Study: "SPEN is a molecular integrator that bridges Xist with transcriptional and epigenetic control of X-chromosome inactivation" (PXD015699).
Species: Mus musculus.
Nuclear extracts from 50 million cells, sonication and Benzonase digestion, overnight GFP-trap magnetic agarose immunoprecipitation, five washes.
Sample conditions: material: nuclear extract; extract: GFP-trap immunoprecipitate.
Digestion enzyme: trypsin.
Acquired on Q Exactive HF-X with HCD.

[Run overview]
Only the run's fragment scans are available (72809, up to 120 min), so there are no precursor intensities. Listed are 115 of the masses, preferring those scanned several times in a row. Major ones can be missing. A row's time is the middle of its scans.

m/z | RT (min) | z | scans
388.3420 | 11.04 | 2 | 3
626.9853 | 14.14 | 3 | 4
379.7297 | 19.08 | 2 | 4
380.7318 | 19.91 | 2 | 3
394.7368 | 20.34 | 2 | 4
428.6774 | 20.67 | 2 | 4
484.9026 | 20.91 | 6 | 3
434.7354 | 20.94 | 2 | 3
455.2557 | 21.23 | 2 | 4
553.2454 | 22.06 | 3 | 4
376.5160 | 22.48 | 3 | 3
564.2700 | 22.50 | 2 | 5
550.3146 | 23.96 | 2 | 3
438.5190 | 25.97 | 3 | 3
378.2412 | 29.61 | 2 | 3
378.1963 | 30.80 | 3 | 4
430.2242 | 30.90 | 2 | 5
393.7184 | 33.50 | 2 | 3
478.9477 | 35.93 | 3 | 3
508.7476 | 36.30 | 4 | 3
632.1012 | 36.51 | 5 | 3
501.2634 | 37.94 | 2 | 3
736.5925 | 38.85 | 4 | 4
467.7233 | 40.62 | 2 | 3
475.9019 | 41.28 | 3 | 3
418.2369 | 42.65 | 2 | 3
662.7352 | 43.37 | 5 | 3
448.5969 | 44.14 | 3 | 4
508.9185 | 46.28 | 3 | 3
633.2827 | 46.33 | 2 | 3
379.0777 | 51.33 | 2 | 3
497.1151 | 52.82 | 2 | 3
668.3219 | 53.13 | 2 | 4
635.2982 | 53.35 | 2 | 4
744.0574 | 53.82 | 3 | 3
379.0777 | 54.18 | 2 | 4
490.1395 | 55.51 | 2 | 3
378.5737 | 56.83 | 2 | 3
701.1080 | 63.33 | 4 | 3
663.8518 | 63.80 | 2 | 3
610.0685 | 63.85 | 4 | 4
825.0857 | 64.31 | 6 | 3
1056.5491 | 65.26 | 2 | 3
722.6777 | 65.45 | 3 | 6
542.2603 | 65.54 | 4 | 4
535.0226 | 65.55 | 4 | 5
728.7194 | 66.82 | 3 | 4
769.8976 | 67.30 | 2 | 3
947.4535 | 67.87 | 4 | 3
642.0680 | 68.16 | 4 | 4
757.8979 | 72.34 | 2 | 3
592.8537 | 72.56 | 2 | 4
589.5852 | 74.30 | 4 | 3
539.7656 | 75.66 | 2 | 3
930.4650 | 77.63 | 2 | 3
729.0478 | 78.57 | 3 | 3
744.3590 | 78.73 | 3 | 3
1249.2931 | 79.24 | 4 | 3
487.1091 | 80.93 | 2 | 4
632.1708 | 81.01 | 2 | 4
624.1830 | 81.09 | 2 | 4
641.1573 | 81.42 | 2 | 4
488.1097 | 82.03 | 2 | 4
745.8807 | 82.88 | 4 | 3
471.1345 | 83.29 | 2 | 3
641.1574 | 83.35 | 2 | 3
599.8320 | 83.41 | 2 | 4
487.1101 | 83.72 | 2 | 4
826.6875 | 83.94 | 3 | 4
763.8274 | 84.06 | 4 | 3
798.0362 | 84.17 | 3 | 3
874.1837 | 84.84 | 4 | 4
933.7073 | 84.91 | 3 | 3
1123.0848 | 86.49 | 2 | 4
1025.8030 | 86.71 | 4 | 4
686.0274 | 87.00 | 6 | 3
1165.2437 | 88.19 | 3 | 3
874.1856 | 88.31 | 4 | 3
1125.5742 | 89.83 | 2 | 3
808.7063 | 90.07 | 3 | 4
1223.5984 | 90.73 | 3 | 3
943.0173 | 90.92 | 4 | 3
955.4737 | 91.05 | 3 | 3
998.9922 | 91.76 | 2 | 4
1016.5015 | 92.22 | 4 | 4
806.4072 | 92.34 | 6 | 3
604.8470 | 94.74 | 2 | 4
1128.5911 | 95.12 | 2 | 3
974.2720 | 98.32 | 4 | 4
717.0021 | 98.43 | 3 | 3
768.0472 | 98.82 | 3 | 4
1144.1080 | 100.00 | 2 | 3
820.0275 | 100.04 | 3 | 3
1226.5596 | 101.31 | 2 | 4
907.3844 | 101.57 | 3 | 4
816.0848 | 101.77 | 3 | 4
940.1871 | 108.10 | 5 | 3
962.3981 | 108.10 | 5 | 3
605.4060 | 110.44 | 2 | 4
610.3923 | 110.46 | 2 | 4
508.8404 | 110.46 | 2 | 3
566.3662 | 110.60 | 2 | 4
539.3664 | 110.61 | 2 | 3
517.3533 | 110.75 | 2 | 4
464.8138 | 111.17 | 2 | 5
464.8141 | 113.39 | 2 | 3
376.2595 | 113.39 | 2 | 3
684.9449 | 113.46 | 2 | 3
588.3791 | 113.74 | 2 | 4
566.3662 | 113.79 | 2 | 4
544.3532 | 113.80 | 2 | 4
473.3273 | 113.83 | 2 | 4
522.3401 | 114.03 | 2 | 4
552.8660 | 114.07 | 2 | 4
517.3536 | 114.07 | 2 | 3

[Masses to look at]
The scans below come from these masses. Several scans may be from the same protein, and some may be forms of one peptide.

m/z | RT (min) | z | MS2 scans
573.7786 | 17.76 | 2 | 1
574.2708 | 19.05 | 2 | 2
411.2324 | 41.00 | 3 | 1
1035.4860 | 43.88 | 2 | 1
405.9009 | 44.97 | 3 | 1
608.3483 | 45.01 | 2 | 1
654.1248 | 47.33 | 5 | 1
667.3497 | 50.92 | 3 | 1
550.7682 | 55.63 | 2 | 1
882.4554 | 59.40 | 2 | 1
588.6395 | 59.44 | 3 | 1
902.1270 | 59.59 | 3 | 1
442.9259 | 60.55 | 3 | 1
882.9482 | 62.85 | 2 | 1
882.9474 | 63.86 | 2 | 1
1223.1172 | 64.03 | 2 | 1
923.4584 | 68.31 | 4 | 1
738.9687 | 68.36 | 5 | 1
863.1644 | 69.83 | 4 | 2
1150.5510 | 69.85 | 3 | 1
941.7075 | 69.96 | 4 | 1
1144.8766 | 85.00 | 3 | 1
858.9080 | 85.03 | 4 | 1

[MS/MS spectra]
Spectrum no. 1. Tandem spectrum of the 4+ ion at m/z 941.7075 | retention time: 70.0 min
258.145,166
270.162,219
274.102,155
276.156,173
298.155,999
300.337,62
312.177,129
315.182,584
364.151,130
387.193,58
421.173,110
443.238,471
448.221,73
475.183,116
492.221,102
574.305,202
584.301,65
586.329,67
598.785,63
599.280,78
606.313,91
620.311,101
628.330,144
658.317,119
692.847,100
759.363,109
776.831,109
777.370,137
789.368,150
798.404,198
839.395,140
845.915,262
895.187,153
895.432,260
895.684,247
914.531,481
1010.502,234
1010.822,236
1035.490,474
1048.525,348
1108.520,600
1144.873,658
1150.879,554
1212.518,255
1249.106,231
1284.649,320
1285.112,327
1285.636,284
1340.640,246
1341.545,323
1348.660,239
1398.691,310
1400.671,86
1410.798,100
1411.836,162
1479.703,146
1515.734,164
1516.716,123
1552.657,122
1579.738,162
Match: WKQYEAYVQALEGKYTDLNSNDVTGLRESEEK, probability 99%
Assigned peaks:
y2-H2O: 258.15
y2: 276.16
b2-NH3: 298.16
b2: 315.18
internal YEA: 364.15
y3-H2O: 387.19
internal QYE: 421.17
b3: 443.24
y4: 492.22
y10 2+: 574.31
b9 2+: 598.79
b4: 606.31
y6-H2O: 759.36
y6: 777.37
y14 2+: 789.37
y15 2+: 845.92
y31 4+: 895.19
y31 4+ iso1: 895.43
y31 4+ iso2: 895.68
y27 3+: 1010.50
y18 2+: 1035.49
y9: 1048.53
y22 2+: 1249.11
y23 2+: 1284.65
y24 2+: 1348.66
b24-NH3 2+: 1400.67
y26 2+: 1479.70
y28 2+: 1579.74

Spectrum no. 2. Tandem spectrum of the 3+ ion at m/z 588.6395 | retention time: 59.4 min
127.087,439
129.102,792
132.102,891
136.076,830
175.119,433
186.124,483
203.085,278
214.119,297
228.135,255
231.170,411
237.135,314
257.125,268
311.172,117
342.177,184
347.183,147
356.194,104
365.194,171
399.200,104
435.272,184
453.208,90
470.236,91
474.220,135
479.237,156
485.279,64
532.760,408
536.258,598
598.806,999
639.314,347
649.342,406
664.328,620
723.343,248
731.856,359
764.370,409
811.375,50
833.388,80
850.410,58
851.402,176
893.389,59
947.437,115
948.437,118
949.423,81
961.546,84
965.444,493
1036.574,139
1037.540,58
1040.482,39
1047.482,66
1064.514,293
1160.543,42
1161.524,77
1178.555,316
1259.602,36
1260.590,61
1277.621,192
Match: HVQNGLDSNVNVQGAVL, probability 99%
Assigned peaks:
y1: 132.10
internal NV-CO: 186.12
internal NV: 214.12
internal VQ: 228.14
y2: 231.17
b2: 237.14
internal QGA: 257.13
internal VQN: 342.18
b3-H2O: 347.18
internal VQGA: 356.19
b3: 365.19
internal VQNG: 399.20
b9-H2O 2+: 474.22
b4: 479.24
b10 2+: 532.76
b5: 536.26
b12 2+: 639.31
b6: 649.34
b14-NH3 2+: 723.34
b14 2+: 731.86
b7: 764.37
b8-H2O: 833.39
b8: 851.40
b9-H2O: 947.44
b9-H2O iso1: 948.44
b9: 965.44
b10-NH3: 1047.48
b10: 1064.51
b11-H2O: 1160.54
b11-NH3: 1161.52
b11: 1178.56
b12-NH3: 1260.59
b12: 1277.62

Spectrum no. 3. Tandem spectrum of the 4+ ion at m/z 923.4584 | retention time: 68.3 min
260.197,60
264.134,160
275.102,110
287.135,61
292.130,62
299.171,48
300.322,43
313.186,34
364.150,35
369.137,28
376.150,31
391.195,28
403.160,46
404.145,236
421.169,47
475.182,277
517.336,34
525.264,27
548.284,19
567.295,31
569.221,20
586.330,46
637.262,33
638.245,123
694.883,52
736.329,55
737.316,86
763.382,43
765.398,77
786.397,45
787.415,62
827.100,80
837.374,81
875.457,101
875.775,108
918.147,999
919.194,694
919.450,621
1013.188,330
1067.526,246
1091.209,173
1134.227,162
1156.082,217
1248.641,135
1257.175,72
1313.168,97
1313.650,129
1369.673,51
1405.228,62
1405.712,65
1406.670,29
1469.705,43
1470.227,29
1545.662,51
Match: QYEAYVQALEGKYTDLNSNDVTGLRESEEKLK, probability 90%
Assigned peaks:
y2: 260.20
a2: 264.13
b2-NH3: 275.10
b2: 292.13
internal VQA: 299.17
internal QAL: 313.19
internal YEA: 364.15
b3-H2O: 403.16
b3-NH3: 404.15
b3: 421.17
b4-NH3: 475.18
y4: 517.34
y10-NH3 2+: 586.33
b5-H2O: 637.26
b5-NH3: 638.25
y12 2+: 694.88
b6-H2O: 736.33
b6-NH3: 737.32
b13-H2O 2+: 763.38
y23 3+: 875.78
precursor-NH3 4+: 919.19
precursor-NH3 4+ iso1: 919.45
y20 2+: 1156.08
y22 2+: 1248.64
y23 2+: 1313.17
y24 2+: 1369.67
y25 2+: 1405.23
b25-NH3 2+: 1406.67

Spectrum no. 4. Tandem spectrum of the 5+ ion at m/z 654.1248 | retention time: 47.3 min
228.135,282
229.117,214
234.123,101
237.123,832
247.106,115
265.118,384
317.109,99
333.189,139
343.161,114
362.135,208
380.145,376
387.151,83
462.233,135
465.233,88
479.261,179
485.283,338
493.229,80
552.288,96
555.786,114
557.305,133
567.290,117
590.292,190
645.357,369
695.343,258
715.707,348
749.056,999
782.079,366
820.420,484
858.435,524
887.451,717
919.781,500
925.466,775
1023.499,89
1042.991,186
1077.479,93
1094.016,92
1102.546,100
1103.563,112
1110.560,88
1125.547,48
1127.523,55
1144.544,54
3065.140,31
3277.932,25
Match: YTDLNSNDVTGLRESEEKLKQQQQESAR, probability 90%
Assigned peaks:
internal LN: 228.14
internal DL: 229.12
a2: 237.12
b2-H2O: 247.11
b2: 265.12
internal SND: 317.11
y3: 333.19
internal DLN: 343.16
b3-H2O: 362.14
b3: 380.15
y4: 462.23
a4: 465.23
b4: 493.23
y5: 590.29
y19 3+: 749.06
y20 3+: 782.08
y21 3+: 820.42
y22 3+: 858.44
y23 3+: 887.45
y24 3+: 925.47

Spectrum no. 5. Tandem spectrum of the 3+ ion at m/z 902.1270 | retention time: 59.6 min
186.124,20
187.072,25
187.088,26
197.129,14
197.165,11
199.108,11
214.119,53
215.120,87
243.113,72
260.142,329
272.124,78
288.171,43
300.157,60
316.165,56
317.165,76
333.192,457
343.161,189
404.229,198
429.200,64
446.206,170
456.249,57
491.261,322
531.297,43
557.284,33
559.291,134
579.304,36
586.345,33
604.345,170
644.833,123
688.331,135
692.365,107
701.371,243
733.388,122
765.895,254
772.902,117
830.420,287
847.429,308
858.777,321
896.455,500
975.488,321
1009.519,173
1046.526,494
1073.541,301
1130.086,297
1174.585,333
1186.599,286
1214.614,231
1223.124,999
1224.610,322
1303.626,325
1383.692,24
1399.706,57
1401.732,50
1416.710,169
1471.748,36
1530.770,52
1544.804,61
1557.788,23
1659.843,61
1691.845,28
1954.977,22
Match: MKGELEQTKDKLEQAQNELSAWK, probability 99%
Assigned peaks:
internal KG: 186.12
internal GE: 187.07
b2-NH3: 243.11
b2: 260.14
internal GEL: 300.16
y2-NH3: 316.17
b3: 317.17
y2: 333.19
y3: 404.23
internal GELE: 429.20
b4: 446.21
y4: 491.26
a5: 531.30
b5: 559.29
y5: 604.35
b11 2+: 644.83
b6: 688.33
b12-H2O 2+: 692.37
b12 2+: 701.37
y6: 733.39
b13 2+: 765.90
y13 2+: 772.90
y14 2+: 830.42
y7: 847.43
precursor-NH3 3+: 896.46
y8: 975.49
y9: 1046.53
y18 2+: 1073.54
y19 2+: 1130.09
y10: 1174.59
b21 2+: 1186.60
y21 2+: 1223.12
y11: 1303.63
b12: 1401.73
y12: 1416.71
b13: 1530.77
y13: 1544.80
y14: 1659.84

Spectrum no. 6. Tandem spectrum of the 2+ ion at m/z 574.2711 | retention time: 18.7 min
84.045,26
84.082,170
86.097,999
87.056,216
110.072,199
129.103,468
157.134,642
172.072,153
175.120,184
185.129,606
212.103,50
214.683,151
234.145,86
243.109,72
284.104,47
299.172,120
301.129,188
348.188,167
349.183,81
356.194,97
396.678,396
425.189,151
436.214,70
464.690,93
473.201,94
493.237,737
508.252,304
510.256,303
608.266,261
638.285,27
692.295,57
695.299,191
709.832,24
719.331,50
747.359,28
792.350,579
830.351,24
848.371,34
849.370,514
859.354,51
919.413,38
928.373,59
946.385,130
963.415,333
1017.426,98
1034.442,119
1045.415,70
Match: LANGPSN(+0.98)GSSSR, probability 99%
Assigned peaks:
Imm-L/I: 86.10
Imm-N: 87.06
a2: 157.13
internal NG: 172.07
y1: 175.12
b2: 185.13
internal ANG: 243.11
b3: 299.17
y3: 349.18
b4: 356.19
y8 2+: 396.68
y9 2+: 425.19
y4: 436.21
y10-H2O 2+: 473.20
y5: 493.24
y6: 608.27
b7-NH3: 638.29
y7: 695.30
y8: 792.35
y9: 849.37
y10-NH3: 946.39
y10: 963.42
y11-NH3: 1017.43
y11: 1034.44

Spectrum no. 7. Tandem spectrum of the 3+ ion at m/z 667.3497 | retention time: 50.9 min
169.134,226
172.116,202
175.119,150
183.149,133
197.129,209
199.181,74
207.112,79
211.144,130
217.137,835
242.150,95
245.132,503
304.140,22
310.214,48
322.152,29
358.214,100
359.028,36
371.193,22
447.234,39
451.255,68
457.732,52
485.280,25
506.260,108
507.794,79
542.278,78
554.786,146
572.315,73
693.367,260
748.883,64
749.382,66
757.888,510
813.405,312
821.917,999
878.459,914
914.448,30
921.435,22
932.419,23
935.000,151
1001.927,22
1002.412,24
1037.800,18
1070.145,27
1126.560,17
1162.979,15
Match: MLIQENQELGRQLSQGR, probability 99%
Assigned peaks:
y1: 175.12
a2: 217.14
internal IQ: 242.15
b2: 245.13
b3: 358.21
internal IQE: 371.19
y4: 447.23
y8 2+: 451.26
internal RQLS: 485.28
y9 2+: 507.79
y10 2+: 572.32
y12 2+: 693.37
y13-H2O 2+: 748.88
y13-NH3 2+: 749.38
y13 2+: 757.89
y14-NH3 2+: 813.41
y14 2+: 821.92
y15 2+: 878.46
y16 2+: 935.00

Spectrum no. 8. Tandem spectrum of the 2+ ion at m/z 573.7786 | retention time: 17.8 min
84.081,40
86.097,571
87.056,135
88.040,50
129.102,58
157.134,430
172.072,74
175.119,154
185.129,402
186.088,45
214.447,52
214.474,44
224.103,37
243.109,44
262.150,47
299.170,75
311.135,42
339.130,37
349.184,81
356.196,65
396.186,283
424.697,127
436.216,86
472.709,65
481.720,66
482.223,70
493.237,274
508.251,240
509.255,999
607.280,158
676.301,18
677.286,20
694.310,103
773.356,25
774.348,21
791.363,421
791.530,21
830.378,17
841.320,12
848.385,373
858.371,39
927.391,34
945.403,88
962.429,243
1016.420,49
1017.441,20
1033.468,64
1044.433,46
Relative to scan 6, this peptide measures about 0.99 Da lighter. Shared peaks include scan 6's b2, b3, b4, y1, y3, y4 and y5. Moved by the same mass, divided by the ion's charge: scan 6's y6 to 607.28, y7 to 694.31, y8 to 791.36, y8 2+ to 396.19, y9 to 848.39.
Match: LANGPSNGSSSR, probability 99%
Assigned peaks:
Imm-L/I: 86.10
Imm-N: 87.06
a2: 157.13
internal NG: 172.07
y1: 175.12
b2: 185.13
internal AN: 186.09
internal ANG: 243.11
y2: 262.15
b3: 299.17
y3: 349.18
b4: 356.20
y8 2+: 396.19
y9 2+: 424.70
y4: 436.22
y10-H2O 2+: 472.71
y10 2+: 481.72
y10 2+ iso1: 482.22
y5: 493.24
y6: 607.28
y7-H2O: 676.30
y7-NH3: 677.29
y7: 694.31
y8-H2O: 773.36
y8: 791.36
y9-H2O: 830.38
y9: 848.39
y10-NH3: 945.40
y10: 962.43
y11: 1033.47

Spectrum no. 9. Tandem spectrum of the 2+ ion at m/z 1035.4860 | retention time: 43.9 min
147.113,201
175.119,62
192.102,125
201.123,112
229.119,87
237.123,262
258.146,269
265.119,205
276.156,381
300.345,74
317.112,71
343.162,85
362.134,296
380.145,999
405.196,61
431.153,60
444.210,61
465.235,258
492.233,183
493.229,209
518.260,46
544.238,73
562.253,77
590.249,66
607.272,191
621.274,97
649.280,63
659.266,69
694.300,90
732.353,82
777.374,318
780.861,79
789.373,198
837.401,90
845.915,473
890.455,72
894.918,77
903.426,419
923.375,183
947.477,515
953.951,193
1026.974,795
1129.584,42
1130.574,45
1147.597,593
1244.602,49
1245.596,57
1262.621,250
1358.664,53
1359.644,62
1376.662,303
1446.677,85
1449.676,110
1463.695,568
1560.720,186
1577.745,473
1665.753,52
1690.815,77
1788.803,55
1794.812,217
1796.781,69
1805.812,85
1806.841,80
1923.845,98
Relative to scan 4, the neutral mass is about 1196.63 Da lighter. Recurring here: that scan's b2, b3 and b4.
Match: YTDLNSNDVTGLRESEEK, probability 99%
Assigned peaks:
y1: 147.11
internal VT: 201.12
internal DL: 229.12
a2: 237.12
y2-H2O: 258.15
b2: 265.12
y2: 276.16
internal DLN: 343.16
b3-H2O: 362.13
b3: 380.15
y3: 405.20
internal NSND: 431.15
internal TDLN: 444.21
a4: 465.24
y4: 492.23
b4: 493.23
b5-NH3: 590.25
b5: 607.27
y5: 621.27
b6: 694.30
y13 2+: 732.35
y6: 777.37
b14-H2O 2+: 780.86
y14 2+: 789.37
y15-NH3 2+: 837.40
y15 2+: 845.92
y7: 890.46
y16-NH3 2+: 894.92
y16 2+: 903.43
b8: 923.38
y8: 947.48
y17 2+: 953.95
precursor-NH3 2+: 1026.97
y10-H2O: 1129.58
y10-NH3: 1130.57
y10: 1147.60
y11-H2O: 1244.60
y11-NH3: 1245.60
y11: 1262.62
y12-H2O: 1358.66
y12-NH3: 1359.64
y12: 1376.66
y13-NH3: 1446.68
y13: 1463.70
b14-H2O: 1560.72
y14: 1577.75
b15: 1665.75
y15: 1690.82
y16-NH3: 1788.80
b16: 1794.81
b17: 1923.85

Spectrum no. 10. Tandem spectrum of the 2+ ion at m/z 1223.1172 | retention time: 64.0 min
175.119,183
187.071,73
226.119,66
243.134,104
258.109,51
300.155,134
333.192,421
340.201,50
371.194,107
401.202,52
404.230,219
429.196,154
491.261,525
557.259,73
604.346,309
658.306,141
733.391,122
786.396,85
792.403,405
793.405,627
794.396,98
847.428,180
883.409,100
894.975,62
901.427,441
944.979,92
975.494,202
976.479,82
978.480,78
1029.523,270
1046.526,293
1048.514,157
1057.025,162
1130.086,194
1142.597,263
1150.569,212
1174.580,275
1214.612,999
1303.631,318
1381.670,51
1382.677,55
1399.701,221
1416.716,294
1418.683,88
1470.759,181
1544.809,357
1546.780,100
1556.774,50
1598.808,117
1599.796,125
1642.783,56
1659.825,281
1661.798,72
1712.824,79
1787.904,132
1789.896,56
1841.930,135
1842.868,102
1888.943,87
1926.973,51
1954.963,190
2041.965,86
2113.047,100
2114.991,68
Compared with scan 5, this peptide measures about 259.14 Da lighter. The peaks in common include scan 5's y8, y9, y10, y11, y12, y13, y14 and y19 2+. Moved by the same mass, divided by the ion's charge: scan 5's b4 to 187.07 (b2 here), b5 to 300.16 (b3 here), b6 to 429.20 (b4 here), b12 to 1142.60 (b10 here), b21 2+ to 1057.03 (b19 2+ here).
Match: GELEQTKDKLEQAQNELSAWK, probability 99%
Assigned peaks:
b2: 187.07
internal EL: 243.13
internal EQ: 258.11
b3: 300.16
y2: 333.19
internal LEQ: 371.19
a4: 401.20
y3: 404.23
b4: 429.20
y4: 491.26
b5: 557.26
y5: 604.35
b6: 658.31
y6: 733.39
b7: 786.40
y7: 847.43
b8-H2O: 883.41
b8: 901.43
y16 2+: 944.98
y8: 975.49
b9: 1029.52
y9: 1046.53
b19-NH3 2+: 1048.51
b19 2+: 1057.03
y19 2+: 1130.09
b10: 1142.60
y10: 1174.58
precursor-NH3 2+: 1214.61
y11: 1303.63
b12-H2O: 1381.67
b12-NH3: 1382.68
b12: 1399.70
y12: 1416.72
b13: 1470.76
y13: 1544.81
b14: 1598.81
y14-NH3: 1642.78
y14: 1659.83
b15: 1712.82
y15: 1787.90
y16: 1888.94
a17: 1926.97
b17: 1954.96
b18: 2041.97
b19: 2113.05

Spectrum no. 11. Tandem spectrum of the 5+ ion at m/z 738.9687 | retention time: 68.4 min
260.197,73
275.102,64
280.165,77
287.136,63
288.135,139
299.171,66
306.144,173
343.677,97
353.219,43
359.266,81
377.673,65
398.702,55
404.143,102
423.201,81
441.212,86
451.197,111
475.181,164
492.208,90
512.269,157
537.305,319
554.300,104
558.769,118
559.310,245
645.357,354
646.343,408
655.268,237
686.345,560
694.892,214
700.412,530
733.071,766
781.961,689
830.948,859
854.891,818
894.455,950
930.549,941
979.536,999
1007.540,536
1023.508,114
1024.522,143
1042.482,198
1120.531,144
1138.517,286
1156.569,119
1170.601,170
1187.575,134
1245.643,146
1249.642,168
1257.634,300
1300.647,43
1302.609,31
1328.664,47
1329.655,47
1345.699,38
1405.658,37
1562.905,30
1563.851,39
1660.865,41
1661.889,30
Match: QYEAYVQALEGKYTDLNSNDVTGLRESEEKLK, probability 60%
Assigned peaks:
y2: 260.20
b2-NH3: 275.10
b3-NH3: 404.14
b4-NH3: 475.18
b4: 492.21
y11 2+: 645.36
b5: 655.27
y12 2+: 694.89
Probable co-eluting peptide: FASYLTFSPSEVK/2 at m/z 738.37, with b3 306.14, y5 559.31, y6 646.34, y8 894.46, y9 1007.54, y10 1170.60, y11 1257.63

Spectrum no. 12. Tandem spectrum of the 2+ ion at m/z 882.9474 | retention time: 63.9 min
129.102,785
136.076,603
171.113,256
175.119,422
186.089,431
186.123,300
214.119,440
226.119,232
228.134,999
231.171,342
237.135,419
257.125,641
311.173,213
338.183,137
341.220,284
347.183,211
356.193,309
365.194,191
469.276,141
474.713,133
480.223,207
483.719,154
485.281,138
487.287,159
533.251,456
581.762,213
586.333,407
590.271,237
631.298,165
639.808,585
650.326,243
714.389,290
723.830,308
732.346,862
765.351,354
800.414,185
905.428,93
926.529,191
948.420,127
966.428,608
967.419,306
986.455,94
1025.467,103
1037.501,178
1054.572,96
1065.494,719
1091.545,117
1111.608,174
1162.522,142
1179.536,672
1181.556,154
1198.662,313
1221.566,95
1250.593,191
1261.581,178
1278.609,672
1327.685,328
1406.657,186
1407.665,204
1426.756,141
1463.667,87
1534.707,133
Compared with scan 2, the neutral mass is about 0.98 Da heavier. Recurring here: that scan's b2, b3 and y2. Moved by the same mass: scan 2's b4 to 480.22, b6 to 650.33, b7 to 765.35, b9 to 966.43, b10 to 1065.49.
Match: HVQN(+0.98)GLDSNVNVQGAVL, probability 98%
Assigned peaks:
internal GL: 171.11
internal QG: 186.09
internal NV-CO: 186.12
internal NV: 214.12
internal VQ: 228.13
y2: 231.17
b2: 237.14
internal QGA: 257.13
y4-H2O: 341.22
b3-H2O: 347.18
internal VQGA: 356.19
b3: 365.19
b9-H2O 2+: 474.71
b4: 480.22
b9 2+: 483.72
y5: 487.29
b10 2+: 533.25
b11-NH3 2+: 581.76
b11 2+: 590.27
b12-NH3 2+: 631.30
b12 2+: 639.81
b6: 650.33
b14-NH3 2+: 723.83
b14 2+: 732.35
b7: 765.35
b9-H2O: 948.42
b9: 966.43
a10: 1037.50
b10: 1065.49
b11-NH3: 1162.52
b11: 1179.54
b12-NH3: 1261.58
b12: 1278.61
b13: 1406.66
b13 iso1: 1407.67
b15: 1534.71

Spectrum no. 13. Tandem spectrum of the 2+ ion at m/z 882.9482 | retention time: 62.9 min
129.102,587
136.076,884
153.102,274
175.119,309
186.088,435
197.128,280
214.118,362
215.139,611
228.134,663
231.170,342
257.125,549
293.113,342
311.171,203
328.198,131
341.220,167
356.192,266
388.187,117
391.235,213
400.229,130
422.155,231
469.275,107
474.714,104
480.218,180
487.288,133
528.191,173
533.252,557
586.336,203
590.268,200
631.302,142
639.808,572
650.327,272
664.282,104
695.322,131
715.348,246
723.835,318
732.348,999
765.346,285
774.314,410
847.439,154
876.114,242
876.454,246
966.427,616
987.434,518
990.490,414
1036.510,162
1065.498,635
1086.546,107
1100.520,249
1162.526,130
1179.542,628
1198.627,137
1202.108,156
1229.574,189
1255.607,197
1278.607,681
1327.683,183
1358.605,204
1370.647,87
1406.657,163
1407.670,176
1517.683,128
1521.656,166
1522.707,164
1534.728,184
Same precursor as scan 12. The peaks in common include that scan's b11 2+, b12, b12 2+, b13, b14 2+, b15, y2 and y5.
Match: HVQN(+0.98)GLDSNVNVQGAVL, probability 95%; HVQ(+0.98)NGLDSNVNVQGAVL, probability 5%
Assigned peaks (best match):
internal GAV: 228.13
y2: 231.17
internal QGA: 257.13
y4-H2O: 341.22
internal VQGA: 356.19
b9-H2O 2+: 474.71
b4: 480.22
y5: 487.29
b10 2+: 533.25
b11 2+: 590.27
b12 2+: 639.81
b6: 650.33
b13-NH3 2+: 695.32
b14-NH3 2+: 723.84
b14 2+: 732.35
b7: 765.35
b9: 966.43
b10: 1065.50
b11: 1179.54
b12: 1278.61
b13: 1406.66
b13 iso1: 1407.67
b15: 1534.73

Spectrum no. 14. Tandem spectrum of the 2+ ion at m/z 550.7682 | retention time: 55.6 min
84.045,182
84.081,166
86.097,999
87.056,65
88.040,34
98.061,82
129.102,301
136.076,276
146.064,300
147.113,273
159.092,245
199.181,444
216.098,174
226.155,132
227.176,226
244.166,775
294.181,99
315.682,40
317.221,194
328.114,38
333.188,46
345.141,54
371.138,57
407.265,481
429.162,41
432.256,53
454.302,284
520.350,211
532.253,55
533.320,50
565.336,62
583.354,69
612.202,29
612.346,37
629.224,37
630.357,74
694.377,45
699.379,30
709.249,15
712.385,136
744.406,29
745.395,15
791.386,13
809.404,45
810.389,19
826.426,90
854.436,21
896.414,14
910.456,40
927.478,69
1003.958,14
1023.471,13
Match: (+42.01)-MTNEEPLPK, probability 99%
Assigned peaks:
Imm-E-H2O: 84.05
Imm-K-NH3: 84.08
Imm-L/I: 86.10
Imm-N: 87.06
y1-H2O: 129.10
a1: 146.06
y1: 147.11
internal TN: 216.10
y2-H2O: 226.16
y2: 244.17
internal TNE: 345.14
b3-H2O: 371.14
y4: 454.30
y5-H2O: 565.34
b5-H2O: 629.22
y6-H2O: 694.38
y6: 712.39
y7-NH3: 809.40
y7: 826.43
y8-NH3: 910.46
y8: 927.48

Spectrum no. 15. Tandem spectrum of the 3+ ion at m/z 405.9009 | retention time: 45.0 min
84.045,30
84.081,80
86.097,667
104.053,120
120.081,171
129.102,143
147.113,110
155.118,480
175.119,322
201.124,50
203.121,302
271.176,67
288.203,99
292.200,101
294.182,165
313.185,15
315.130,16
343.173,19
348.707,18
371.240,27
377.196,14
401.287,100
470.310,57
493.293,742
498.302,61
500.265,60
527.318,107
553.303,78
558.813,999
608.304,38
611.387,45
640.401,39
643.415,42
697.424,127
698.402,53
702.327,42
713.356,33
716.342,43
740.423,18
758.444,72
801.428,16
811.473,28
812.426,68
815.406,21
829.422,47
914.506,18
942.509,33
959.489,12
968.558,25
Match: VMARDELILR, probability 99%
Assigned peaks:
Imm-E-H2O: 84.05
Imm-L/I: 86.10
Imm-M: 104.05
y1: 175.12
a2: 203.12
y2-NH3: 271.18
y2: 288.20
internal ARD: 343.17
y3: 401.29
y8 2+: 493.29
y9 2+: 558.81
y5: 643.42
b6: 702.33
y6-H2O: 740.42
y6: 758.44
b7: 815.41
y8-NH3: 968.56

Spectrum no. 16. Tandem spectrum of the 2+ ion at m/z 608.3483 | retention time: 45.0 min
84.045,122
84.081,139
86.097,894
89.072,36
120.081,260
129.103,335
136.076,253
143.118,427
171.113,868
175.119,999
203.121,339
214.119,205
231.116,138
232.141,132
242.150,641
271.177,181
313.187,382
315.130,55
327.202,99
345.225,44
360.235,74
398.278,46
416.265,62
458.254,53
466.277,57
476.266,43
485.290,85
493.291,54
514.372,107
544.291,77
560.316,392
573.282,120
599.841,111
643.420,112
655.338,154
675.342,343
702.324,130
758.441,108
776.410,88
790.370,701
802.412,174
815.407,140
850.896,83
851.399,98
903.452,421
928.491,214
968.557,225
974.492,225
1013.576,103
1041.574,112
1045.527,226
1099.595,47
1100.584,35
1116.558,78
Same neutral mass as scan 15, at another charge and at about the same time. Shared peaks include scan 15's b6, b7, y1, y5, y6 and y8 2+.
Match: VMARDELILR, probability 99%
Assigned peaks:
Imm-E-H2O: 84.05
Imm-L/I: 86.10
y1: 175.12
a2: 203.12
b2: 231.12
y2-NH3: 271.18
b4: 458.25
y8 2+: 493.29
y4: 514.37
b5: 573.28
y5: 643.42
b6: 702.32
y6: 758.44
b7: 815.41
b8: 928.49
y8-NH3: 968.56
a9: 1013.58
b9: 1041.57
y9-NH3: 1099.60

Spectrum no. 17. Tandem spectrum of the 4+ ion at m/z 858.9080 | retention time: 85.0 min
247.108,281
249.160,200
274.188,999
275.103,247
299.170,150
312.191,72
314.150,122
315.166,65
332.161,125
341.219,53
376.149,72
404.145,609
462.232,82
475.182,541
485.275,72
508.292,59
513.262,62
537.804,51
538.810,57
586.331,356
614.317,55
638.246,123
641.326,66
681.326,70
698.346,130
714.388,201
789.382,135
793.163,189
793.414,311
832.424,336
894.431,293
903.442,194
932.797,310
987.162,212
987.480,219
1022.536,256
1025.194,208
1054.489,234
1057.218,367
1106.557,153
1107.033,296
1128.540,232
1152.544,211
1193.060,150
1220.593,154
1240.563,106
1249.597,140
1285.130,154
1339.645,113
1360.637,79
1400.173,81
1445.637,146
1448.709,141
Match: (-17.03)-QYEAYVQALEGKYTDLNSNDVTGLRESEEK, probability 60%
Assigned peaks:
a2: 247.11
b2: 275.10
internal VQA: 299.17
internal EGK: 315.17
a3: 376.15
b3: 404.15
internal AYVQ: 462.23
b4: 475.18
b5: 638.25
y14 2+: 789.38
y16-H2O 2+: 894.43
b21 2+: 1193.06
y24-H2O 2+: 1339.65

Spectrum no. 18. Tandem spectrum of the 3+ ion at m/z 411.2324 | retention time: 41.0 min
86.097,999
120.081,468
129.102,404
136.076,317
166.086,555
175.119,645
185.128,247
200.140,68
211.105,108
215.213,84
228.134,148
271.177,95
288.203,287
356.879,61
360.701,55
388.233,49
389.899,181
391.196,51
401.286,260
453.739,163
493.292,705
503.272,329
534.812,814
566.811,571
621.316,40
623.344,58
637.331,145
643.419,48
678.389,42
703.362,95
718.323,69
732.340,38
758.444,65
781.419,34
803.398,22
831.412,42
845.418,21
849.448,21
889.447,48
Compared with scan 16, this peptide measures about 15.99 Da heavier. The peaks in common include that scan's y1, y5, y6 and y8 2+. Shifted by that mass: that scan's b6 to 718.32, b7 to 831.41.
Match: VM(+15.99)ARDELILR, probability 99%
Assigned peaks:
Imm-L/I: 86.10
y1: 175.12
y2-NH3: 271.18
y2: 288.20
precursor-CH4SO 3+: 389.90
y3: 401.29
y8 2+: 493.29
y9-CH4SO 2+: 534.81
y9 2+: 566.81
y5: 643.42
b6: 718.32
y6: 758.44
b7: 831.41

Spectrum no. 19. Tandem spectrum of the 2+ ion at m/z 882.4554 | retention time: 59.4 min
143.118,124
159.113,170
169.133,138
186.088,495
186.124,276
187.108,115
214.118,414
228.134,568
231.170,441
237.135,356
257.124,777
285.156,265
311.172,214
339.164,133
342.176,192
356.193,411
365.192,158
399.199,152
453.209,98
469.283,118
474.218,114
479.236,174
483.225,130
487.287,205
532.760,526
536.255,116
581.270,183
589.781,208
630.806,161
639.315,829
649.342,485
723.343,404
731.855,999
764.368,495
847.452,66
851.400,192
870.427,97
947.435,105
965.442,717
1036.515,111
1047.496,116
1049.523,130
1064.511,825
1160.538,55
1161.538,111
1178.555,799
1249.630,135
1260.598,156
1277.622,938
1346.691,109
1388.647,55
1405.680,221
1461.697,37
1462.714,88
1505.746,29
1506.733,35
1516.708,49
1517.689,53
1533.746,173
The same neutral mass as scan 2, at another charge and at about the same time. The peaks in common include scan 2's b9, b10, b10 2+, b11, b12, b12 2+, b14 2+ and y2.
Match: HVQNGLDSNVNVQGAVL, probability 99%
Assigned peaks:
internal QG: 186.09
internal NV-CO: 186.12
internal NV: 214.12
internal VQ: 228.13
y2: 231.17
b2: 237.14
internal QGA: 257.12
internal NGL: 285.16
internal VQN: 342.18
internal VQGA: 356.19
b3: 365.19
internal VQNG: 399.20
b9-H2O 2+: 474.22
b4: 479.24
b9 2+: 483.23
y5: 487.29
b10 2+: 532.76
b5: 536.26
b11-NH3 2+: 581.27
b11 2+: 589.78
b12-NH3 2+: 630.81
b12 2+: 639.32
b6: 649.34
b14-NH3 2+: 723.34
b14 2+: 731.86
b7: 764.37
b8: 851.40
b9-H2O: 947.44
b9: 965.44
a10: 1036.52
b10: 1064.51
b11-H2O: 1160.54
b11-NH3: 1161.54
b11: 1178.56
a12: 1249.63
b12-NH3: 1260.60
b12: 1277.62
b13-NH3: 1388.65
b13: 1405.68
b14: 1462.71
a15: 1505.75
b15-NH3: 1516.71
b15: 1533.75

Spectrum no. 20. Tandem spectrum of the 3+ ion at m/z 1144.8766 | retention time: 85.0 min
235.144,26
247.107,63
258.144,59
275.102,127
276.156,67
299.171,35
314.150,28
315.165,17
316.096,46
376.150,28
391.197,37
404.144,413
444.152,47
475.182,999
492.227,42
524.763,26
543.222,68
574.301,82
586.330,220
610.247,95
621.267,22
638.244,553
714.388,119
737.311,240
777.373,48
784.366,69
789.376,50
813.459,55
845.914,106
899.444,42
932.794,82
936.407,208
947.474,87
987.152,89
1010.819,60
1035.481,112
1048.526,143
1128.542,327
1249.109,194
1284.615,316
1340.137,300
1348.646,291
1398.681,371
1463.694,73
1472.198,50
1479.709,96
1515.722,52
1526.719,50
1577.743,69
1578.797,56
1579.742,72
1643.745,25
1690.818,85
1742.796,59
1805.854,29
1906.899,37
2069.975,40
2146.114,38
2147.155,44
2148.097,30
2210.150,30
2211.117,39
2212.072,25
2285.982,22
Compared with scan 1, this peptide measures about 331.19 Da lighter. Recurring here: that scan's y10 2+, y14 2+, y15 2+, y18 2+, y22 2+, y24 2+, y26 2+ and y28 2+.
Match: (-17.03)-QYEAYVQALEGKYTDLNSNDVTGLRESEEK, probability 99%
Assigned peaks:
a2: 247.11
y2-H2O: 258.14
b2: 275.10
y2: 276.16
internal VQA: 299.17
internal EGK: 315.17
a3: 376.15
internal YVQ: 391.20
b3: 404.14
b4: 475.18
y4: 492.23
y9 2+: 524.76
y10 2+: 574.30
a5: 610.25
y5: 621.27
b5: 638.24
b6: 737.31
y6: 777.37
y14 2+: 789.38
y15 2+: 845.91
b8: 936.41
y8: 947.47
y18 2+: 1035.48
y9: 1048.53
y22 2+: 1249.11
y23 2+: 1284.62
y24-NH3 2+: 1340.14
y24 2+: 1348.65
y13: 1463.69
y26 2+: 1479.71
b13: 1526.72
y14: 1577.74
y28 2+: 1579.74
b29 2+: 1643.75
y15: 1690.82
b15: 1742.80
y16: 1805.85
y17: 1906.90
y18: 2069.98
b20: 2285.98

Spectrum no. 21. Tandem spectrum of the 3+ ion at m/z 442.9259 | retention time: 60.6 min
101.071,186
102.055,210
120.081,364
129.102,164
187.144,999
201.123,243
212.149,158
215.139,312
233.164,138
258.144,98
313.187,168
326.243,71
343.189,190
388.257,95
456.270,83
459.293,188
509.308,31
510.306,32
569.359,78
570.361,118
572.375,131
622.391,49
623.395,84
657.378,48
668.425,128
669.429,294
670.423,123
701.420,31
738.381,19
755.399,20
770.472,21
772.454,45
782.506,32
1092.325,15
Match: IAQLEAELALQK, probability 99%
Assigned peaks:
Imm-Q: 101.07
Imm-E: 102.06
y1-H2O: 129.10
y2-NH3: 258.14
b3: 313.19
y3: 388.26
y4: 459.29
y5: 572.38
y6: 701.42
b7: 755.40
y7: 772.45

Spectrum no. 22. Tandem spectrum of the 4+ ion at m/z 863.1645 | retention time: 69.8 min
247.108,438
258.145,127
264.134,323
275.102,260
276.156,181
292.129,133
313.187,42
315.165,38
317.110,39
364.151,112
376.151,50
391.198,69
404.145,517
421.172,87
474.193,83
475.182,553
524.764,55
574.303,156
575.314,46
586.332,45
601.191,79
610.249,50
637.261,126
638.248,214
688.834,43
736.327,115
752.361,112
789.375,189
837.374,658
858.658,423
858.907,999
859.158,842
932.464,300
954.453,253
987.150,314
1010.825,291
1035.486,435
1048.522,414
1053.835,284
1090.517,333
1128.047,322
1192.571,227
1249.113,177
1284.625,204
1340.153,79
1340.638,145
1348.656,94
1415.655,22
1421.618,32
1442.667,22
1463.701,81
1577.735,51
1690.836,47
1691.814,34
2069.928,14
Against scan 20, this peptide measures about 17.02 Da heavier. Shared peaks include scan 20's y13, y14, y14 2+, y15, y18 2+, y22 2+, y23 2+ and y24 2+. Shifted by that mass: scan 20's b2 to 292.13, b3 to 421.17.
Match: QYEAYVQALEGKYTDLNSNDVTGLRESEEK, probability 99%
Assigned peaks:
y2-H2O: 258.15
a2: 264.13
b2-NH3: 275.10
y2: 276.16
b2: 292.13
internal QAL: 313.19
internal EGK: 315.17
internal SND: 317.11
internal YEA: 364.15
internal YVQ: 391.20
b3-NH3: 404.15
b3: 421.17
b4-H2O: 474.19
b4-NH3: 475.18
y9 2+: 524.76
y10 2+: 574.30
b5-H2O: 637.26
b5-NH3: 638.25
y12 2+: 688.83
b6-H2O: 736.33
y20 3+: 752.36
y14 2+: 789.38
precursor-H2O 4+: 858.66
precursor-NH3 4+: 858.91
precursor-NH3 4+ iso1: 859.16
y25 3+: 932.46
y18 2+: 1035.49
y9: 1048.52
y19-H2O 2+: 1090.52
y20 2+: 1128.05
y21 2+: 1192.57
y22 2+: 1249.11
y23 2+: 1284.63
y24-NH3 2+: 1340.15
y24 2+: 1348.66
y13: 1463.70
y14: 1577.74
y15: 1690.84

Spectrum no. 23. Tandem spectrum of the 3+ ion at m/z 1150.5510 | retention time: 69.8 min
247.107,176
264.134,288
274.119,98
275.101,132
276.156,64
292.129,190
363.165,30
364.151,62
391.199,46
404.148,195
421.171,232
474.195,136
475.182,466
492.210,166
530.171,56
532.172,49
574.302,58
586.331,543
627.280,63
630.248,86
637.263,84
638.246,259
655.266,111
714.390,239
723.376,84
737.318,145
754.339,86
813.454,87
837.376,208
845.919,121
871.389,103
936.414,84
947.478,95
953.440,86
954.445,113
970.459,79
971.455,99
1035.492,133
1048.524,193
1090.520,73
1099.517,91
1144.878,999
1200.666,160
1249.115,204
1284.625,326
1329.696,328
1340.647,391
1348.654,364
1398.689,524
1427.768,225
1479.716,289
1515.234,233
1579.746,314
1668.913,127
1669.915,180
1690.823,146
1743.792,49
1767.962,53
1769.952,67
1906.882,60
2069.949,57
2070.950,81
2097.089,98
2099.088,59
Same neutral mass as scan 22, at another charge and at about the same time. Shared peaks include that scan's y2, y9, y10 2+, y15, y18 2+, y22 2+, y23 2+ and y24 2+.
Match: QYEAYVQALEGKYTDLNSNDVTGLRESEEK, probability 99%
Assigned peaks:
a2: 264.13
b2-H2O: 274.12
b2-NH3: 275.10
y2: 276.16
b2: 292.13
internal YEA: 364.15
internal YVQ: 391.20
b3-NH3: 404.15
b3: 421.17
b4-H2O: 474.20
b4-NH3: 475.18
b4: 492.21
y10 2+: 574.30
a5: 627.28
b5-H2O: 637.26
b5-NH3: 638.25
b5: 655.27
b6-NH3: 737.32
b6: 754.34
y15 2+: 845.92
b8-NH3: 936.41
y8: 947.48
b8: 953.44
y18 2+: 1035.49
y9: 1048.52
y19-H2O 2+: 1090.52
y19 2+: 1099.52
precursor-NH3 3+: 1144.88
y22 2+: 1249.12
y23 2+: 1284.63
y24 2+: 1348.65
b26 2+: 1479.72
y27 2+: 1515.23
y28 2+: 1579.75
y15: 1690.82
y17: 1906.88
y18: 2069.95
y18 iso1: 2070.95

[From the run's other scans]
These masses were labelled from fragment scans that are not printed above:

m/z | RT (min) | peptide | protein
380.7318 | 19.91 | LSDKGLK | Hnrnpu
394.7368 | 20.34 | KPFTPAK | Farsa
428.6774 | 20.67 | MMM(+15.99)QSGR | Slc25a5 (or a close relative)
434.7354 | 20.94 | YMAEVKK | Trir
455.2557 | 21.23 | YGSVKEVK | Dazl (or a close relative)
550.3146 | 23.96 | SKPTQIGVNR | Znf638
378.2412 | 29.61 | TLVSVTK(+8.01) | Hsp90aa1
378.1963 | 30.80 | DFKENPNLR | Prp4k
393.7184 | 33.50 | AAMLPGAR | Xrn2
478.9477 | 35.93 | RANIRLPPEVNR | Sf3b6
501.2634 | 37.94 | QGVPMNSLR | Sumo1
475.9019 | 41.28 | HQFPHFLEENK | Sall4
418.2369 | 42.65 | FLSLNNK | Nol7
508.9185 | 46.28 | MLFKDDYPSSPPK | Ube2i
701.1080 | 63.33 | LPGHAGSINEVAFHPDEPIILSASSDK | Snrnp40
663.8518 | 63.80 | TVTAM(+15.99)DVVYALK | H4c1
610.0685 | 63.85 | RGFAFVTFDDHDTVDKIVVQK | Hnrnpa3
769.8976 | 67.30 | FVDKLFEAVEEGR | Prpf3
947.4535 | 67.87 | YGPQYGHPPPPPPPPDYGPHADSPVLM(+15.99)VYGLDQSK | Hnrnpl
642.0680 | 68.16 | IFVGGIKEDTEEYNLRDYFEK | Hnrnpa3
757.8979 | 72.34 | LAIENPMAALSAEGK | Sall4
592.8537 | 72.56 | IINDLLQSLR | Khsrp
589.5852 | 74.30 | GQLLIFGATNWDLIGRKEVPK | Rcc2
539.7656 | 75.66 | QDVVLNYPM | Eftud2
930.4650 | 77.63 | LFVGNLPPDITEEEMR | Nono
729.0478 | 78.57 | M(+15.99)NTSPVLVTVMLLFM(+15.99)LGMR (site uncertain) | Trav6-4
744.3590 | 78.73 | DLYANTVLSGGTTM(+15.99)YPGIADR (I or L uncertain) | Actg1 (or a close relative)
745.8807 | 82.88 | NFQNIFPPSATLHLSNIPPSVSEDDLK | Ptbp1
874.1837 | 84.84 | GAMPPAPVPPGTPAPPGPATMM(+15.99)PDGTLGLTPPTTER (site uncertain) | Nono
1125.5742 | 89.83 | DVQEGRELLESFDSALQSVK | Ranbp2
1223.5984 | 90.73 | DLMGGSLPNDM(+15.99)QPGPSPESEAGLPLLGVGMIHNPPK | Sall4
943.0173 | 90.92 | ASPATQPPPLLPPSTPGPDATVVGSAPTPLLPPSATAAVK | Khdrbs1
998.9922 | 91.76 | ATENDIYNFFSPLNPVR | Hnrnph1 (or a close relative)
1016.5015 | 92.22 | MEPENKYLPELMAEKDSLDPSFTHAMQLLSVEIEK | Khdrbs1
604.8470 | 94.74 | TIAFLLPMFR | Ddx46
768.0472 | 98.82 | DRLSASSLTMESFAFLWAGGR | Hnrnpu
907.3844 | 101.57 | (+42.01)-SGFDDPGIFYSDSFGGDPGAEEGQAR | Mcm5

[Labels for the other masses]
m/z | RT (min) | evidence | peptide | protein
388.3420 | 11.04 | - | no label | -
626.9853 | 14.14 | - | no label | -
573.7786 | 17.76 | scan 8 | LANGPSNGSSSR | Wtap
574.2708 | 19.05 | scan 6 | LANGPSN(+0.98)GSSSR | Wtap
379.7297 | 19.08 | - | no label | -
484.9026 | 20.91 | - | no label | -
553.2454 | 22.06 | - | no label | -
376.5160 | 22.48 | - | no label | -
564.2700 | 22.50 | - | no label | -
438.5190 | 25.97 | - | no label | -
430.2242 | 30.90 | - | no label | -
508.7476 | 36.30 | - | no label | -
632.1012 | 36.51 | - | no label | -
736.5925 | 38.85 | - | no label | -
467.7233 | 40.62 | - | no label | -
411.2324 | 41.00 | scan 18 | VM(+15.99)ARDELILR | Wtap
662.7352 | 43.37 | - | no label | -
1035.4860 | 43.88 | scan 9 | YTDLNSNDVTGLRESEEK | Wtap
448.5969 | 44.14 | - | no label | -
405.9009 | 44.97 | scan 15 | VMARDELILR | Wtap
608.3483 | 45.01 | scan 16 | VMARDELILR | Wtap
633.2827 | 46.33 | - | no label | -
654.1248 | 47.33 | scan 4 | YTDLNSNDVTGLRESEEKLKQQQQESAR | Wtap
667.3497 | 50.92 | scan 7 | MLIQENQELGRQLSQGR | Wtap
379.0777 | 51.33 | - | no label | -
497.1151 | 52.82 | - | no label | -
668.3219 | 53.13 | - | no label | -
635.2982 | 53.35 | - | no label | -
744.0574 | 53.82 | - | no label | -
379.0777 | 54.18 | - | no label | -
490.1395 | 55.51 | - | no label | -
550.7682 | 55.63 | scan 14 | (+42.01)-MTNEEPLPK | Wtap
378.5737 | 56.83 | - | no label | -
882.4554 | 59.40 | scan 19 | HVQNGLDSNVNVQGAVL | a variant or close relative of Wtap
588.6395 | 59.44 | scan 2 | HVQNGLDSNVNVQGAVL | a variant or close relative of Wtap
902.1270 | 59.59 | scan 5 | MKGELEQTKDKLEQAQNELSAWK | Wtap
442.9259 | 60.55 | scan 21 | IAQLEAELALQK | Wtap
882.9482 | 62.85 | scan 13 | HVQN(+0.98)GLDSNVNVQGAVL (site uncertain) | a variant or close relative of Wtap
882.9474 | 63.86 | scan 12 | HVQN(+0.98)GLDSNVNVQGAVL | a variant or close relative of Wtap
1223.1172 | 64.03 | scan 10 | GELEQTKDKLEQAQNELSAWK | Wtap
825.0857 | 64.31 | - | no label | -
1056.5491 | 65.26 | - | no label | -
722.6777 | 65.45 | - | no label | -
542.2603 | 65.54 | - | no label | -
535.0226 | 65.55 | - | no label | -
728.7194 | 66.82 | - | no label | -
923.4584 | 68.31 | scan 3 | QYEAYVQALEGKYTDLNSNDVTGLRESEEKLK | Wtap
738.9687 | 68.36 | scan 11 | QYEAYVQALEGKYTDLNSNDVTGLRESEEKLK (uncertain) | Wtap, if the peptide is right
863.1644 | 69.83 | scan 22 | QYEAYVQALEGKYTDLNSNDVTGLRESEEK | Wtap
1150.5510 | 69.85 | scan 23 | QYEAYVQALEGKYTDLNSNDVTGLRESEEK | Wtap
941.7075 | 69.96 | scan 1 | WKQYEAYVQALEGKYTDLNSNDVTGLRESEEK | Wtap
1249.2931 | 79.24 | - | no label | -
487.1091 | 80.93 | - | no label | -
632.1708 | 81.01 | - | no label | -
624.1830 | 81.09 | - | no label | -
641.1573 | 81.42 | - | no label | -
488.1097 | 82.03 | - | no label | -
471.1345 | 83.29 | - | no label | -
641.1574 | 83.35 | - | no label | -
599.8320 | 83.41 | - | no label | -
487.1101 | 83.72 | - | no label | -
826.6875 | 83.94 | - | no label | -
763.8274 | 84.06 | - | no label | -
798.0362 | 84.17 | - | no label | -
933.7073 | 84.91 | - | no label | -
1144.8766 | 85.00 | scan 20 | (-17.03)-QYEAYVQALEGKYTDLNSNDVTGLRESEEK | Wtap
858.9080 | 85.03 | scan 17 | (-17.03)-QYEAYVQALEGKYTDLNSNDVTGLRESEEK (uncertain) | Wtap, if the peptide is right
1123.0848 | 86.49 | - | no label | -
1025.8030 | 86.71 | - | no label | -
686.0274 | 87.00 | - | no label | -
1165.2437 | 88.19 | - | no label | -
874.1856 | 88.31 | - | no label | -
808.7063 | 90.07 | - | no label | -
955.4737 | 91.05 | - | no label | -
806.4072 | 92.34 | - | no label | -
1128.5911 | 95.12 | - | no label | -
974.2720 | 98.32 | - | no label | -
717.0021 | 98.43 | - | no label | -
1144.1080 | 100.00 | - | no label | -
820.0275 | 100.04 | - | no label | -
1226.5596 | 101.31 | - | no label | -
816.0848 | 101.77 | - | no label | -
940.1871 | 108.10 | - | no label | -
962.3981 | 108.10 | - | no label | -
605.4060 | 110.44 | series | probably an ethoxylated polymer, one of a series 44.026 Da apart in neutral mass | -
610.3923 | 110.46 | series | probably an ethoxylated polymer, one of a series 44.026 Da apart in neutral mass | -
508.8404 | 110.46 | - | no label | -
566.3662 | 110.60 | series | probably an ethoxylated polymer, one of a series 44.026 Da apart in neutral mass | -
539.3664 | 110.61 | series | probably an ethoxylated polymer, one of a series 44.026 Da apart in neutral mass | -
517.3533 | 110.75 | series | probably an ethoxylated polymer, one of a series 44.026 Da apart in neutral mass | -
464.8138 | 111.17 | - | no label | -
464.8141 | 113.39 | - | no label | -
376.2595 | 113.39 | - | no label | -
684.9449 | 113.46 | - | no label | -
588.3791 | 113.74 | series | probably an ethoxylated polymer, one of a series 44.026 Da apart in neutral mass | -
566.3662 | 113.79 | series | probably an ethoxylated polymer, one of a series 44.026 Da apart in neutral mass | -
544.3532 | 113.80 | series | probably an ethoxylated polymer, one of a series 44.026 Da apart in neutral mass | -
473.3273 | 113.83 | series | probably an ethoxylated polymer, one of a series 44.026 Da apart in neutral mass | -
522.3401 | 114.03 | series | probably an ethoxylated polymer, one of a series 44.026 Da apart in neutral mass | -
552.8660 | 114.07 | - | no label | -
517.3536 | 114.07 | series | probably an ethoxylated polymer, one of a series 44.026 Da apart in neutral mass | -

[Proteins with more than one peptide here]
- Scans 1, 2, 3, 4, 5, 6, 7, 8, 9, 10, 12, 13, 14, 15, 16, 18, 19, 20, 21, 22 and 23: 13 peptides of Pre-mRNA-splicing regulator WTAP (Wtap, Q9ER69) or of its close relatives. Scans 11 and 17 may belong here too.